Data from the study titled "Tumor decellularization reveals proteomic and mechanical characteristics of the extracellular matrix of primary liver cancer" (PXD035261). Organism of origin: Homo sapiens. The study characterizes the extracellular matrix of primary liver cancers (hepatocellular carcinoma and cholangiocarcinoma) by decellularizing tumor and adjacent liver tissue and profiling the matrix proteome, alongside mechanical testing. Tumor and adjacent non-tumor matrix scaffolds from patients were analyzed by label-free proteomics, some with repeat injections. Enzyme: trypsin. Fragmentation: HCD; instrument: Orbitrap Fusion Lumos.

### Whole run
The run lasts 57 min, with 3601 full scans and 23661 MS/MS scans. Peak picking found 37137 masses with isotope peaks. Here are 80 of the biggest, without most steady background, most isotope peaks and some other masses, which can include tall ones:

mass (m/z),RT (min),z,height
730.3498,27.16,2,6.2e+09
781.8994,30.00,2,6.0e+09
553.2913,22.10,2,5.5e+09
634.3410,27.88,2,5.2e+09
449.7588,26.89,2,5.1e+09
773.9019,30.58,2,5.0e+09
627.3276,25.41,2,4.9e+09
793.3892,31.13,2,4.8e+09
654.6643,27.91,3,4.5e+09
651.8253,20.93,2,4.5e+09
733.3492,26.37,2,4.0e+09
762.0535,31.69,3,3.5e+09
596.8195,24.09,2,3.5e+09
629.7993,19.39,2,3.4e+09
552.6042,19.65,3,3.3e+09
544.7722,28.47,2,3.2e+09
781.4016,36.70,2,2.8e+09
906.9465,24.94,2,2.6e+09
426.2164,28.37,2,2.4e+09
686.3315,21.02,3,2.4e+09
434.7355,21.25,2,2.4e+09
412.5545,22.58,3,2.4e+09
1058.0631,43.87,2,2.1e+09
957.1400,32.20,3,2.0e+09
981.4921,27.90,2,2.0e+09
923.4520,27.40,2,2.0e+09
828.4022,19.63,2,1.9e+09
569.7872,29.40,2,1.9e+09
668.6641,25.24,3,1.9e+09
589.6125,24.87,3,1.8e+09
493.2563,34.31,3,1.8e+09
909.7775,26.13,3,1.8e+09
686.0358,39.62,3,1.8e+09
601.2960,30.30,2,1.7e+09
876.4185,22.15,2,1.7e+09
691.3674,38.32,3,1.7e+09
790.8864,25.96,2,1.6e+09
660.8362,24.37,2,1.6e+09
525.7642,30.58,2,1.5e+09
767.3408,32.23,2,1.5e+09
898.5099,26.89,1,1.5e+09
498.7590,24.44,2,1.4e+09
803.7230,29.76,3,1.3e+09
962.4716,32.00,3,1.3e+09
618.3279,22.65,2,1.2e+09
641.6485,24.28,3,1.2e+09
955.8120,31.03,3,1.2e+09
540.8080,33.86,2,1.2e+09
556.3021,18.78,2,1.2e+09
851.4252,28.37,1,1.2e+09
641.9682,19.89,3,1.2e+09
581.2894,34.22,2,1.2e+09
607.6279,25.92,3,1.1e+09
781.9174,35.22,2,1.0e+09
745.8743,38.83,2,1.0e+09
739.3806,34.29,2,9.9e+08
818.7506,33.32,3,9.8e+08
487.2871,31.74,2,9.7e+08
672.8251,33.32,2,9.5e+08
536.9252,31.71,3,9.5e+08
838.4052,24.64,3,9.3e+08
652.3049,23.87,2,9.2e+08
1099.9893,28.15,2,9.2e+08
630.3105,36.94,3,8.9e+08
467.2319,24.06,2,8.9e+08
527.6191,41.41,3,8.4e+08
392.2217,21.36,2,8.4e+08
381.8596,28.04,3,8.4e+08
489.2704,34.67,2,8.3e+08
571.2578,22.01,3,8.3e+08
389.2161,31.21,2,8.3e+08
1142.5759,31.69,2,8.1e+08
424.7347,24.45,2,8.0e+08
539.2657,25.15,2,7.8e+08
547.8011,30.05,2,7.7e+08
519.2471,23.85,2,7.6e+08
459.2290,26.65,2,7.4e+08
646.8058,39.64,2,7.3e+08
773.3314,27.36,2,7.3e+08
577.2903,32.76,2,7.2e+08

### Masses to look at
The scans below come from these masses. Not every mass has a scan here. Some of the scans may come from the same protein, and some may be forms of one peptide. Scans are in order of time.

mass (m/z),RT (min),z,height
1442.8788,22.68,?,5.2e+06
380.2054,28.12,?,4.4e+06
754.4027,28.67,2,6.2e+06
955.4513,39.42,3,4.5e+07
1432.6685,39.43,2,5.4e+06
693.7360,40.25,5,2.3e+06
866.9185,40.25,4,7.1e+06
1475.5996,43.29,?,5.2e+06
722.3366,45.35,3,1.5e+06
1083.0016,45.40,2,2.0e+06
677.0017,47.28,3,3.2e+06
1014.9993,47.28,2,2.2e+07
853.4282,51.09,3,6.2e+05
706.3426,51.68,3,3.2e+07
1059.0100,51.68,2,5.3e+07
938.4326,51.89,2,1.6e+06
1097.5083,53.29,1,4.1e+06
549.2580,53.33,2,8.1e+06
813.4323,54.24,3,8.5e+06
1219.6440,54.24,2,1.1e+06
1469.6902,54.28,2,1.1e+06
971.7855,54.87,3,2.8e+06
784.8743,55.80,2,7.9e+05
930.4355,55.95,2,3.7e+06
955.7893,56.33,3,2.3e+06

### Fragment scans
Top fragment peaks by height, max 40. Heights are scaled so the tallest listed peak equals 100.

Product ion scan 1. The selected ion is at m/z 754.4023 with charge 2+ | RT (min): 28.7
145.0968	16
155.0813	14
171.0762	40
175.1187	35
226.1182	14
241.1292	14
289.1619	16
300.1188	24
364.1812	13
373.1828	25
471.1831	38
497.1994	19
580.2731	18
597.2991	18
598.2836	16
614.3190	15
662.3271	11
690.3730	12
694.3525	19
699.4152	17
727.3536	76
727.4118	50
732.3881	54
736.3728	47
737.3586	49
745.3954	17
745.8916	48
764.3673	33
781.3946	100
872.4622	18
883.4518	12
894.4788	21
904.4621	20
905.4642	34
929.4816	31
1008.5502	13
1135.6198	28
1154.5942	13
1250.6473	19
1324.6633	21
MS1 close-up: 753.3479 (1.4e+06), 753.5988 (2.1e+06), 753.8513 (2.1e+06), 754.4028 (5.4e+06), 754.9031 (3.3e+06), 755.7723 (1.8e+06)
Plausible peptides:
1. TRDQLLPPSPNNR | 0.99
Protein: Collagen alpha-1(VI) chain (COL6A1, P12109)
Peak labels: 175.1187 y1, 241.1292 b2-NH3, 289.1619 y2, 373.1828 b3, 597.2991 b5-NH3, 614.3190 b5, 699.4152 a6, 727.4118 b6, 745.3954 precursor-H2O++, 745.8916 precursor-NH3++, 764.3673 y7-NH3, 781.3946 y7, 894.4788 y8, 1008.5502 b9, 1135.6198 y10, 1250.6473 y11

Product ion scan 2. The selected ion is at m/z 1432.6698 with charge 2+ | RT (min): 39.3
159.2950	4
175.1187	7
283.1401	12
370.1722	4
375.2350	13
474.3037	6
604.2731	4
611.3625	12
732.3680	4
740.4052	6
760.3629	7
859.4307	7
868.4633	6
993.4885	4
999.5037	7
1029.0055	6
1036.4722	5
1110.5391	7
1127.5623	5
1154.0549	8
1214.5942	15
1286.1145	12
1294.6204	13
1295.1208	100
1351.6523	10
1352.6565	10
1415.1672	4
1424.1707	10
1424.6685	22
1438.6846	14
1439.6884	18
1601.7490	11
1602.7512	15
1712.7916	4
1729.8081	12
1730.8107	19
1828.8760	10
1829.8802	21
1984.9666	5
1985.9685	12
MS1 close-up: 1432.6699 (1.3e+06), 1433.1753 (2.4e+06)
Plausible peptides:
1. FEPGQSYAGVVQYSHSQMQEHVSLR | 0.99
Protein: Collagen alpha-1(VI) chain (COL6A1, P12109)
Peak labels: 175.1187 y1, 283.1401 internal PGQ, 370.1722 internal PGQS, 375.2350 y3, 474.3037 y4, 604.2731 internal PGQSYA, 611.3625 y5, 740.4052 y6, 868.4633 y7, 999.5037 y8, 1036.4722 b10, 1110.5391 y9-NH3, 1127.5623 y9, 1214.5942 y10, 1286.1145 y23-NH3++, 1294.6204 y23++, 1351.6523 y11, 1352.6565 y11 isotope, 1424.1707 precursor-NH3++, 1424.6685 precursor-NH3++ isotope, 1438.6846 y12, 1439.6884 y12 isotope, 1601.7490 y13, 1602.7512 y13 isotope, 1712.7916 y14-NH3, 1729.8081 y14, 1730.8107 y14 isotope, 1828.8760 y15, 1829.8802 y15 isotope, 1984.9666 y17, 1985.9685 y17 isotope

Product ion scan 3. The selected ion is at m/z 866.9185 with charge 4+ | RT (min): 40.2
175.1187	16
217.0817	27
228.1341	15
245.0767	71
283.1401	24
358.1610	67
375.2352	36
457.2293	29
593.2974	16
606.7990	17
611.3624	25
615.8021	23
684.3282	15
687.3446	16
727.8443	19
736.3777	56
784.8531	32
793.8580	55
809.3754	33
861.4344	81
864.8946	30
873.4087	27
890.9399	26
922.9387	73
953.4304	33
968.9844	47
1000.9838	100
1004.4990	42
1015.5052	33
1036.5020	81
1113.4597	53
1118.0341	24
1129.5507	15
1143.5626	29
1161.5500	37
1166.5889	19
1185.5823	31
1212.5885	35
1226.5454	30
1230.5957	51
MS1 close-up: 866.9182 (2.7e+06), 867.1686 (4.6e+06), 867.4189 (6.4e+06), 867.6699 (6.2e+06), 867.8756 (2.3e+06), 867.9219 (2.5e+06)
Compared with scan 2, this peptide measures about 600.32 Da heavier. Shared peaks include scan 2's y1, y3 and y5.
Plausible peptides:
1. DELVKFEPGQSYAGVVQYSHSQM(+15.99)QEHVSLR | 0.99
Protein: Collagen alpha-1(VI) chain (COL6A1, P12109)
Peak labels: 175.1187 y1, 217.0817 a2, 228.1341 internal VQ, 245.0767 b2, 283.1401 internal PGQ, 358.1610 b3, 375.2352 y3, 457.2293 b4, 606.7990 b11-H2O++, 611.3624 y5, 615.8021 b11++, 684.3282 y11++, 727.8443 y12++, 809.3754 y13++, 861.4344 b7, 864.8946 y14-NH3++, 873.4087 y14++, 890.9399 y15-CH4SO++, 922.9387 y15++, 968.9844 y17-CH4SO++, 1000.9838 y17++, 1004.4990 y18-CH4SO++, 1015.5052 b9, 1036.5020 y18++, 1118.0341 b20++, 1143.5626 b10, 1161.5500 b21++, 1166.5889 y10-CH4SO, 1212.5885 b11-H2O, 1230.5957 b11

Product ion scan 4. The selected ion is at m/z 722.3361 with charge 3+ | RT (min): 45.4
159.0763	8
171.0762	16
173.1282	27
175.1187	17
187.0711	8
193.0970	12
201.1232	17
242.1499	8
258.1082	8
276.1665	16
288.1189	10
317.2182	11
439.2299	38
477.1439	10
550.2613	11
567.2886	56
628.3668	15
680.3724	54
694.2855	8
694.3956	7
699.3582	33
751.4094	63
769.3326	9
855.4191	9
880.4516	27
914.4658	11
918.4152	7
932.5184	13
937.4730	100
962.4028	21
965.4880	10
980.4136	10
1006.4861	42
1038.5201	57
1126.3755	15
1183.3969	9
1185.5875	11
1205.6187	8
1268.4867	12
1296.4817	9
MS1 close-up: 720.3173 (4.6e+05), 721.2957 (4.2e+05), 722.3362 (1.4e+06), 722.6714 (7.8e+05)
Plausible peptides:
1. SLQW(+31.99)M(+15.99)AGGTFTGEALQYTR | 0.85
Protein: Collagen alpha-1(VI) chain (COL6A1, P12109)
Peak labels: 159.0763 internal GT, 173.1282 a2, 175.1187 y1, 187.0711 internal GE, 201.1232 b2, 242.1499 internal LQ, 258.1082 internal GEA, 276.1665 y2, 288.1189 internal TGE, 439.2299 y3, 550.2613 y4-NH3, 567.2886 y4, 680.3724 y5, 694.2855 b5, 751.4094 y6, 880.4516 y7, 937.4730 y8, 962.4028 b9-H2O, 980.4136 b9, 1038.5201 y9, 1185.5875 y10

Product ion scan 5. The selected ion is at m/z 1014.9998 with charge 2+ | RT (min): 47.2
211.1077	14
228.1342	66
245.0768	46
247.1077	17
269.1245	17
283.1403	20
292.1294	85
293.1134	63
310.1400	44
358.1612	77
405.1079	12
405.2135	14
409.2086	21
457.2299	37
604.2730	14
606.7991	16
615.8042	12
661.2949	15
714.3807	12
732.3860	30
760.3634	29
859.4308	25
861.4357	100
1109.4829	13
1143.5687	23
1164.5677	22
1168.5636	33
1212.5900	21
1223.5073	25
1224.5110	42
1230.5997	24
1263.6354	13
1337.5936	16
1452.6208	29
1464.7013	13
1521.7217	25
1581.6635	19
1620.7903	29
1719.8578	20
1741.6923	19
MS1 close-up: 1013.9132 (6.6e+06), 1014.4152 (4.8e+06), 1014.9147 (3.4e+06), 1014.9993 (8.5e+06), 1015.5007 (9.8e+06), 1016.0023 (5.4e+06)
Compared with scan 3, this peptide measures about 1435.66 Da lighter. Shared peaks include scan 3's b2, b3, b4, b7, b10, b11 and b11++.
Plausible peptides:
1. DELVKFEPGQSYAGVVQY | 0.99
Protein: Collagen alpha-1(VI) chain (COL6A1, P12109)
Peak labels: 228.1342 internal VQ, 245.0768 b2, 283.1403 internal PGQ, 292.1294 y2-H2O, 293.1134 y2-NH3, 310.1400 y2, 358.1612 b3, 405.2135 internal KFE, 409.2086 y3, 457.2299 b4, 604.2730 internal PGQSYA, 606.7991 b11-H2O++, 615.8042 b11++, 714.3807 b6-H2O, 732.3860 b6, 861.4357 b7, 1143.5687 b10, 1168.5636 y11, 1212.5900 b11-H2O, 1230.5997 b11, 1464.7013 b13, 1521.7217 b14, 1620.7903 b15, 1719.8578 b16

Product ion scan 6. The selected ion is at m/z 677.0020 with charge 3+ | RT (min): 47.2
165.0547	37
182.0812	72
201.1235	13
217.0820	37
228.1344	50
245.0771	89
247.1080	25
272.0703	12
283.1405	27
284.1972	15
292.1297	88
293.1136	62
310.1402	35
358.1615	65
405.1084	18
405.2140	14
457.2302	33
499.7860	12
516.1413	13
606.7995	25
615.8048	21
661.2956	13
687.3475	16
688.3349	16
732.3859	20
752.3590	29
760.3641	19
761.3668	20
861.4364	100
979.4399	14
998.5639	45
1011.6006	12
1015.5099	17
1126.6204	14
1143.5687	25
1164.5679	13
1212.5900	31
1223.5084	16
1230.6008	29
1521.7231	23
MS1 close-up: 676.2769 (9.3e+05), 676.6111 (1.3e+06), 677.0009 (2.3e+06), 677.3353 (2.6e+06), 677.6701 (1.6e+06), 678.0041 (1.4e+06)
Same neutral mass as scan 5, at another charge and at about the same time. Recurring here: scan 5's b3, b4, b7, b10, b11, b11++, b14 and y2.
Plausible peptides:
1. DELVKFEPGQSYAGVVQY | 0.99
Protein: Collagen alpha-1(VI) chain (COL6A1, P12109)
Peak labels: 182.0812 y1, 217.0820 a2, 228.1344 internal VQ, 245.0771 b2, 283.1405 internal PGQ, 292.1297 y2-H2O, 293.1136 y2-NH3, 310.1402 y2, 358.1615 b3, 405.2140 internal KFE, 457.2302 b4, 606.7995 b11-H2O++, 615.8048 b11++, 688.3349 b12-H2O++, 752.3590 b14-H2O++, 761.3668 b14++, 861.4364 b7, 1015.5099 b9, 1143.5687 b10, 1212.5900 b11-H2O, 1230.6008 b11, 1521.7231 b14

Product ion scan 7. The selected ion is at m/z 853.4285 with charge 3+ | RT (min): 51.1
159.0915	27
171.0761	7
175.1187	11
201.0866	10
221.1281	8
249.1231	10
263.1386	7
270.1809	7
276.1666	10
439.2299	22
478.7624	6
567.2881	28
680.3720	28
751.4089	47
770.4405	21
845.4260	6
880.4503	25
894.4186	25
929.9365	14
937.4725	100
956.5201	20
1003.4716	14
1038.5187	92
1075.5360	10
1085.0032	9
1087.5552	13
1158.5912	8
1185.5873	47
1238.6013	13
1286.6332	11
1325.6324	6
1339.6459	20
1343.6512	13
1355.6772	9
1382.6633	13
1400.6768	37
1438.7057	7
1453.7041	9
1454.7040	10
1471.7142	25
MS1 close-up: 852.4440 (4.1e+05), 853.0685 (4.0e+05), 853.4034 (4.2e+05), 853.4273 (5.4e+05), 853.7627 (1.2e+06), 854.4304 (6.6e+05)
Compared with scan 4, the neutral mass is about 393.28 Da heavier. Recurring here: that scan's y3, y4, y5, y6, y7, y8, y9 and y10. Shifted by that mass: scan 4's b5 to 1087.5552 (b9 here).
Plausible peptides:
1. EAIKSLQWMAGGTFTGEALQYTR | 0.99
Protein: Collagen alpha-1(VI) chain (COL6A1, P12109)
Peak labels: 159.0915 W immonium, 175.1187 y1, 201.0866 b2, 221.1281 internal TF-CO, 249.1231 internal TF, 276.1666 y2, 439.2299 y3, 478.7624 b8++, 567.2881 y4, 680.3720 y5, 751.4089 y6, 770.4405 b7, 880.4503 y7, 937.4725 y8, 956.5201 b8, 1038.5187 y9, 1087.5552 b9, 1158.5912 b10, 1185.5873 y10, 1286.6332 y11, 1343.6512 y12, 1355.6772 b13-H2O, 1382.6633 y13-H2O, 1400.6768 y13, 1453.7041 y14-H2O, 1454.7040 y14-H2O isotope, 1471.7142 y14

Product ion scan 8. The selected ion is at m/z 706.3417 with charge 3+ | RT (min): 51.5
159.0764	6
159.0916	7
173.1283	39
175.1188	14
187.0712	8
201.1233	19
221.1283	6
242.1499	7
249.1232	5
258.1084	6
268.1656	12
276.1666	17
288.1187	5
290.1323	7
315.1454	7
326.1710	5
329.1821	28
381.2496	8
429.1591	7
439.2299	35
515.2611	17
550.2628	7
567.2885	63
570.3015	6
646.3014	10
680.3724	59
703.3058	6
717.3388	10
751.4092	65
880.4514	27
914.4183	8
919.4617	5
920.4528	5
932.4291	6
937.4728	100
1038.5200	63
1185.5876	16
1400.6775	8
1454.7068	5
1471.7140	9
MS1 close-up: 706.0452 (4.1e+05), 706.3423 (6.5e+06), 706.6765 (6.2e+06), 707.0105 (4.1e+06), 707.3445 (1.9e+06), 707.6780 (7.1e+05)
Compared with scan 7, the neutral mass is about 441.26 Da lighter. Shared peaks include scan 7's y5, y6, y7, y8, y9, y10, y13 and y14. Shifted by that mass: that scan's b7 to 329.1821 (b3 here), b8 to 515.2611 (b4 here), b9 to 646.3014 (b5 here), b10 to 717.3388 (b6 here).
Plausible peptides:
1. SLQWMAGGTFTGEALQYTR | 0.99
Protein: Collagen alpha-1(VI) chain (COL6A1, P12109)
Peak labels: 159.0764 internal GT, 159.0916 W immonium, 173.1283 a2, 175.1188 y1, 187.0712 internal GE, 201.1233 b2, 221.1283 internal TF-CO, 242.1499 internal LQ, 249.1232 internal TF, 258.1084 internal GEA, 276.1666 y2, 288.1187 internal TGE, 315.1454 internal QW, 329.1821 b3, 439.2299 y3, 515.2611 b4, 550.2628 y4-NH3, 567.2885 y4, 646.3014 b5, 680.3724 y5, 717.3388 b6, 751.4092 y6, 880.4514 y7, 914.4183 b9-H2O, 919.4617 y8-H2O, 920.4528 y8-NH3, 932.4291 b9, 937.4728 y8, 1038.5200 y9, 1185.5876 y10, 1400.6775 y13, 1471.7140 y14

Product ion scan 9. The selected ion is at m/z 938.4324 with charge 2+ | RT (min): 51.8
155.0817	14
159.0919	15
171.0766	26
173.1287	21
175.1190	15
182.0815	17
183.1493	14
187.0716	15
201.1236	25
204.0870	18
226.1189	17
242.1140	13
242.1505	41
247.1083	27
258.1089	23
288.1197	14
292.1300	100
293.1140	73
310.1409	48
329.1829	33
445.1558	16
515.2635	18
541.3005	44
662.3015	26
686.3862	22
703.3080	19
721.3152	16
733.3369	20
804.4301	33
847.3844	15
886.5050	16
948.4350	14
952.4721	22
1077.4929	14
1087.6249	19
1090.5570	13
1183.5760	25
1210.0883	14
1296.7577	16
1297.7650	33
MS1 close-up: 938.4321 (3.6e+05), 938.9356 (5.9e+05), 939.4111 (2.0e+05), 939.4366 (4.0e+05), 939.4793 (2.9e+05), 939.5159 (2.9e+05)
Compared with scan 8, this peptide measures about 241.15 Da lighter. The peaks in common include scan 8's b2, b3 and b4.
Plausible peptides:
1. SLQWM(+15.99)AGGTFTGEALQY | 0.98
Protein: Collagen alpha-1(VI) chain (COL6A1, P12109)
Peak labels: 159.0919 W immonium, 173.1287 a2, 182.0815 y1, 201.1236 b2, 258.1089 internal GEA, 288.1197 internal TGE, 292.1300 y2-H2O, 293.1140 y2-NH3, 310.1409 y2, 329.1829 b3, 515.2635 b4, 662.3015 b5, 733.3369 b6, 847.3844 b8, 948.4350 b9, 1077.4929 b10-H2O

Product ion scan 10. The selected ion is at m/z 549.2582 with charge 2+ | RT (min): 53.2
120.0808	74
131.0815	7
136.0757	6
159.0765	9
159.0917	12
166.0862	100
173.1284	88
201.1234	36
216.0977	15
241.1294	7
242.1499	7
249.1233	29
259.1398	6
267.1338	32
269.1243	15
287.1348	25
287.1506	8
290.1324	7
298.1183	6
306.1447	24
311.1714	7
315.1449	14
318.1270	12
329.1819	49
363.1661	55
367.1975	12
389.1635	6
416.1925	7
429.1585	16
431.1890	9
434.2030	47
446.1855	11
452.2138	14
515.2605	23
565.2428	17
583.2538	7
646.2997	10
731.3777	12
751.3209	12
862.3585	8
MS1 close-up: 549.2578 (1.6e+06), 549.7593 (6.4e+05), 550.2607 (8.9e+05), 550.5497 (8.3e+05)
Against scan 8, the neutral mass is about 1019.50 Da lighter. Shared peaks include that scan's b2, b3, b4 and b5. Moved by the same mass: scan 8's y10 to 166.0862 (y1 here), y14 to 452.2138 (y5 here).
Plausible peptides:
1. SLQWMAGGTF | 0.99
Protein: Collagen alpha-1(VI) chain (COL6A1, P12109)
Peak labels: 120.0808 F immonium, 131.0815 internal GT-CO, 159.0765 internal GT, 159.0917 W immonium, 166.0862 y1, 173.1284 a2, 201.1234 b2, 216.0977 internal GGT, 242.1499 internal LQ, 249.1233 y2-H2O, 267.1338 y2, 287.1348 internal AGGT, 287.1506 internal QW-CO, 290.1324 internal WM-CO, 306.1447 y3-H2O, 311.1714 b3-H2O, 315.1449 internal QW, 318.1270 internal WM, 329.1819 b3, 363.1661 y4-H2O, 389.1635 internal WMA, 434.2030 y5-H2O, 446.1855 internal QWM, 452.2138 y5, 515.2605 b4, 565.2428 y6-H2O, 583.2538 y6, 646.2997 b5, 751.3209 y7-H2O

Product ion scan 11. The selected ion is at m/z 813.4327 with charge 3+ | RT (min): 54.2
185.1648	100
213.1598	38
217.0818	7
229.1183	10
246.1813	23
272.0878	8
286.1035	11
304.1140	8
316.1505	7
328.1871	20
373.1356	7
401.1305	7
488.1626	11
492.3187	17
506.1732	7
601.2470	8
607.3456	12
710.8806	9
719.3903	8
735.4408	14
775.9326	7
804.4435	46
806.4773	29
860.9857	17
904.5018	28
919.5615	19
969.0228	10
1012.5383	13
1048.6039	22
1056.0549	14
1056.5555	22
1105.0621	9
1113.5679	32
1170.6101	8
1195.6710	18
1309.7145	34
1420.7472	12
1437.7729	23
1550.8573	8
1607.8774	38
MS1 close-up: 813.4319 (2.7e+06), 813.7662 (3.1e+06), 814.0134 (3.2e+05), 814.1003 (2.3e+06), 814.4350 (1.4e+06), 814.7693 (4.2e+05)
Plausible peptides:
1. VLDSSESIGLQNFEIAKDFVVK | 0.99
Protein: Collagen alpha-1(VI) chain (COL6A1, P12109)
Peak labels: 185.1648 a2, 213.1598 b2, 217.0818 internal SE, 229.1183 internal LD, 246.1813 y2, 286.1035 internal SSE-H2O, 304.1140 internal SSE, 316.1505 internal LDS, 328.1871 b3, 492.3187 y4, 607.3456 y5, 710.8806 y12-NH3++, 719.3903 y12++, 735.4408 y6, 775.9326 y13++, 804.4435 y14++, 806.4773 y7, 860.9857 y15++, 904.5018 y16++, 919.5615 y8, 969.0228 y17++, 1012.5383 y18++, 1048.6039 y9, 1056.0549 y19++, 1056.5555 y19++ isotope, 1105.0621 y20-NH3++, 1113.5679 y20++, 1195.6710 y10, 1309.7145 y11, 1420.7472 y12-NH3, 1437.7729 y12, 1550.8573 y13, 1607.8774 y14

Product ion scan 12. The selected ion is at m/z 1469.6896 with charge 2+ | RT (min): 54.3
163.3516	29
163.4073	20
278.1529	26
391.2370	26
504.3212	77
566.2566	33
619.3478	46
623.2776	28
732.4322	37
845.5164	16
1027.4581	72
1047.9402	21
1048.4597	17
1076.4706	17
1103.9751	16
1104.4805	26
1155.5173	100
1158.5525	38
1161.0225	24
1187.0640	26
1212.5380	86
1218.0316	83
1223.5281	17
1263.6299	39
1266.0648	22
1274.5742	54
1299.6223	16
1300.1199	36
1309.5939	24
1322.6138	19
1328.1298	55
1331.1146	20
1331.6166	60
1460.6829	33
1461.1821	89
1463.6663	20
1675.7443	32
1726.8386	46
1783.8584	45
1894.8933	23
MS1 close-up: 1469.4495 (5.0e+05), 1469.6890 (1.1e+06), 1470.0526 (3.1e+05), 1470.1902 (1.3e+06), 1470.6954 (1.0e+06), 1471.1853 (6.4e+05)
Plausible peptides:
1. GPEGPQGPP(+15.99)GHQGPPGPDEC(+57.02)EILDIIMK | 0.70
Protein: Collagen alpha-1(VI) chain (COL6A1, P12109), if the peptide is right
Peak labels: 278.1529 y2, 391.2370 y3, 504.3212 y4, 566.2566 b6, 619.3478 y5, 623.2776 b7, 732.4322 y6, 845.5164 y7, 1027.4581 b11, 1103.9751 b22++, 1104.4805 b22++ isotope, 1155.5173 b12, 1158.5525 y21++, 1187.0640 y22++, 1212.5380 b13, 1218.0316 b24++, 1263.6299 y10, 1266.0648 b25-NH3++, 1274.5742 b25++, 1299.6223 y24++, 1300.1199 y24++ isotope, 1309.5939 b14, 1322.6138 b26-NH3++, 1328.1298 y25++, 1331.1146 b26++, 1331.6166 b26++ isotope, 1460.6829 precursor-H2O++, 1461.1821 precursor-NH3++, 1463.6663 b16, 1675.7443 b18, 1726.8386 y15, 1783.8584 y16, 1894.8933 y17-NH3

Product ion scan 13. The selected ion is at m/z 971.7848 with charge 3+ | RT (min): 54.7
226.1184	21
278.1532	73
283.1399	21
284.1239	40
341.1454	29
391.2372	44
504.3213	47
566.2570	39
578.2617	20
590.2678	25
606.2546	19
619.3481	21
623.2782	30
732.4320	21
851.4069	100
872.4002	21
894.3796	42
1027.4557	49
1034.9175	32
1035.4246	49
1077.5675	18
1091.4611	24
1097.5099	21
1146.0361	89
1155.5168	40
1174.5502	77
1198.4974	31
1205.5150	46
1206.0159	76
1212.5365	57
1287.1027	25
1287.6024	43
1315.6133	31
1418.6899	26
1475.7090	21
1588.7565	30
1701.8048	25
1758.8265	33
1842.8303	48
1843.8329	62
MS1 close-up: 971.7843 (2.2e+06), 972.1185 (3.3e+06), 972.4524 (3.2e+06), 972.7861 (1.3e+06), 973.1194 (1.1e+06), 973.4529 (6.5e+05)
Plausible peptides: unassigned

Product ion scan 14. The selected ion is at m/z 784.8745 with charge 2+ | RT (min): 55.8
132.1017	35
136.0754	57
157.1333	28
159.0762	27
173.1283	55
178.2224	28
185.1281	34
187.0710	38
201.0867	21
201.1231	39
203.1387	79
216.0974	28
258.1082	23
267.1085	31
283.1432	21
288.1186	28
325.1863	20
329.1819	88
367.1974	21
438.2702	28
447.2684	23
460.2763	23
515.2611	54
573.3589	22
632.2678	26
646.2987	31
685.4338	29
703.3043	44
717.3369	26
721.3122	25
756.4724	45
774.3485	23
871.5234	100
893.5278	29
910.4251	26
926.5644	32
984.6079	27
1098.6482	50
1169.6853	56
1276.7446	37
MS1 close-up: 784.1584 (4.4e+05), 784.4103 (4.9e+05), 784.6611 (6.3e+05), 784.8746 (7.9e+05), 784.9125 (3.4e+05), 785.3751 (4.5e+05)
Compared with scan 10, the neutral mass is about 471.23 Da heavier. Shared peaks include scan 10's b2, b3, b4 and b5.
Plausible peptides:
1. SLQWMAGGTFTGEAL | 0.99
Protein: Collagen alpha-1(VI) chain (COL6A1, P12109)
Peak labels: 132.1017 y1, 173.1283 a2, 185.1281 y2-H2O, 201.1231 b2, 203.1387 y2, 216.0974 internal GGT, 258.1082 internal GEA, 288.1186 internal TGE, 329.1819 b3, 515.2611 b4, 646.2987 b5, 717.3369 b6

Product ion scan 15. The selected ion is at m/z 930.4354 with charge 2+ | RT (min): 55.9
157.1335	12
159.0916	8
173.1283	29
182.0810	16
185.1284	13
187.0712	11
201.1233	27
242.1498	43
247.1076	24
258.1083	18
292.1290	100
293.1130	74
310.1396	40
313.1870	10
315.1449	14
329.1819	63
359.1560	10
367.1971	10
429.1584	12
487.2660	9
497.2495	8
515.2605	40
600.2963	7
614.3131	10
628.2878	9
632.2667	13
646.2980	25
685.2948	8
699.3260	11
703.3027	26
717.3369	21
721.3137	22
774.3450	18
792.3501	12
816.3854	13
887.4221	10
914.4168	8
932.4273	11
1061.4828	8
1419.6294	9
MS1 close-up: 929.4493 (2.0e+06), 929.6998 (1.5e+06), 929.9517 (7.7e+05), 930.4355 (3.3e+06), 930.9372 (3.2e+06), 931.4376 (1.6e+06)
Against scan 9, the neutral mass is about 15.99 Da lighter. The peaks in common include that scan's b2, b3, b4, y1 and y2. Shifted by that mass: that scan's b5 to 646.2980, b6 to 717.3369, b9 to 932.4273.
Plausible peptides:
1. SLQWMAGGTFTGEALQY | 0.99
Protein: Collagen alpha-1(VI) chain (COL6A1, P12109)
Peak labels: 157.1335 internal AL-CO, 159.0916 W immonium, 173.1283 a2, 182.0810 y1, 185.1284 internal AL, 187.0712 internal GE, 201.1233 b2, 242.1498 internal LQ, 258.1083 internal GEA, 292.1290 y2-H2O, 293.1130 y2-NH3, 310.1396 y2, 313.1870 internal ALQ, 315.1449 internal QW, 329.1819 b3, 359.1560 internal TGEA, 487.2660 a4, 497.2495 b4-H2O, 515.2605 b4, 628.2878 b5-H2O, 646.2980 b5, 699.3260 b6-H2O, 717.3369 b6, 914.4168 b9-H2O, 932.4273 b9, 1061.4828 b10-H2O, 1419.6294 b14-H2O

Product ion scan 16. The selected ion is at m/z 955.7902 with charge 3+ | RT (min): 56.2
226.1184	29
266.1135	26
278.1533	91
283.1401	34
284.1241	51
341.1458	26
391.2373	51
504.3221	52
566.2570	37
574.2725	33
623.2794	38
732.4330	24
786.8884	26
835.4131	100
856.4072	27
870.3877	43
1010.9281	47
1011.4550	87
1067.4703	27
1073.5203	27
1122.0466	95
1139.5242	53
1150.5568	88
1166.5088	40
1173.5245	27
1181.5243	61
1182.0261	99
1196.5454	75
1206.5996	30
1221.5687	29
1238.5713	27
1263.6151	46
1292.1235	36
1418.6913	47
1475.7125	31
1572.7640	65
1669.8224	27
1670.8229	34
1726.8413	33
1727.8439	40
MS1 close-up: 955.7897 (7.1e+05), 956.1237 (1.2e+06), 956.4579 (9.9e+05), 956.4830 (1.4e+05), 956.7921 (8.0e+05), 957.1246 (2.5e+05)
Plausible peptides:
1. GPEGPQGPPGHQGPPGPDECEILDIIMK | 0.98
Protein: Collagen alpha-1(VI) chain (COL6A1, P12109)
Peak labels: 226.1184 internal PQ, 266.1135 b3-H2O, 278.1533 y2, 283.1401 internal GPQ, 284.1241 b3, 341.1458 b4, 391.2373 y3, 504.3221 y4, 566.2570 b6, 574.2725 internal PPGHQG, 623.2794 b7, 732.4330 y6, 786.8884 y14++, 835.4131 y15++, 1010.9281 b21++, 1067.4703 b22++, 1073.5203 y20++, 1122.0466 y21++, 1139.5242 b12, 1150.5568 y22++, 1181.5243 b24++, 1182.0261 b24++ isotope, 1196.5454 b13, 1418.6913 y12, 1475.7125 y13, 1572.7640 y14, 1669.8224 y15, 1670.8229 y15 isotope, 1726.8413 y16, 1727.8439 y16 isotope

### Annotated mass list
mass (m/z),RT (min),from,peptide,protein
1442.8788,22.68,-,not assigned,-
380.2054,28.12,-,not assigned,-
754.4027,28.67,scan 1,TRDQLLPPSPNNR,COL6A1
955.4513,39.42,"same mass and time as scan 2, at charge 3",FEPGQSYAGVVQYSHSQMQEHVSLR,COL6A1
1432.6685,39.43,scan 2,FEPGQSYAGVVQYSHSQMQEHVSLR,COL6A1
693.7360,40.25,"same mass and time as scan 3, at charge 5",DELVKFEPGQSYAGVVQYSHSQM(+15.99)QEHVSLR,COL6A1
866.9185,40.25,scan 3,DELVKFEPGQSYAGVVQYSHSQM(+15.99)QEHVSLR,COL6A1
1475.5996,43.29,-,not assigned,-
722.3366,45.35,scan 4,SLQW(+31.99)M(+15.99)AGGTFTGEALQYTR,COL6A1
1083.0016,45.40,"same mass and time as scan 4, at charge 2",SLQW(+31.99)M(+15.99)AGGTFTGEALQYTR,COL6A1
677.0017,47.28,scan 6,DELVKFEPGQSYAGVVQY,COL6A1
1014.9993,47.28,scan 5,DELVKFEPGQSYAGVVQY,COL6A1
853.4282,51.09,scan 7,EAIKSLQWMAGGTFTGEALQYTR,COL6A1
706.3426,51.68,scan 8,SLQWMAGGTFTGEALQYTR,COL6A1
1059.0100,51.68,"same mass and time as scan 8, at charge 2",SLQWMAGGTFTGEALQYTR,COL6A1
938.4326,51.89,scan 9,SLQWM(+15.99)AGGTFTGEALQY,COL6A1
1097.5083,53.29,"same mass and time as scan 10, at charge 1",SLQWMAGGTF,COL6A1
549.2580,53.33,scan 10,SLQWMAGGTF,COL6A1
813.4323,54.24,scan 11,VLDSSESIGLQNFEIAKDFVVK,COL6A1
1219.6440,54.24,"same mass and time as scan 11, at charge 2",VLDSSESIGLQNFEIAKDFVVK,COL6A1
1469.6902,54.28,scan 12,GPEGPQGPP(+15.99)GHQGPPGPDEC(+57.02)EILDIIMK (uncertain),"COL6A1, if the peptide is right"
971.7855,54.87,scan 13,not assigned,-
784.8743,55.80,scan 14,SLQWMAGGTFTGEAL,COL6A1
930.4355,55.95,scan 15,SLQWMAGGTFTGEALQY,COL6A1
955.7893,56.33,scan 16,GPEGPQGPPGHQGPPGPDECEILDIIMK,COL6A1

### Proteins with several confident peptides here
- Scans 1, 2, 3, 4, 5, 6, 7, 8, 9, 10, 11, 14, 15 and 16: 11 peptides of Collagen alpha-1(VI) chain (COL6A1, P12109). These scans cover residues 575-602, 619-640, 648-677 and 689-722 of its 1028 residues. Scan 12 may belong here too.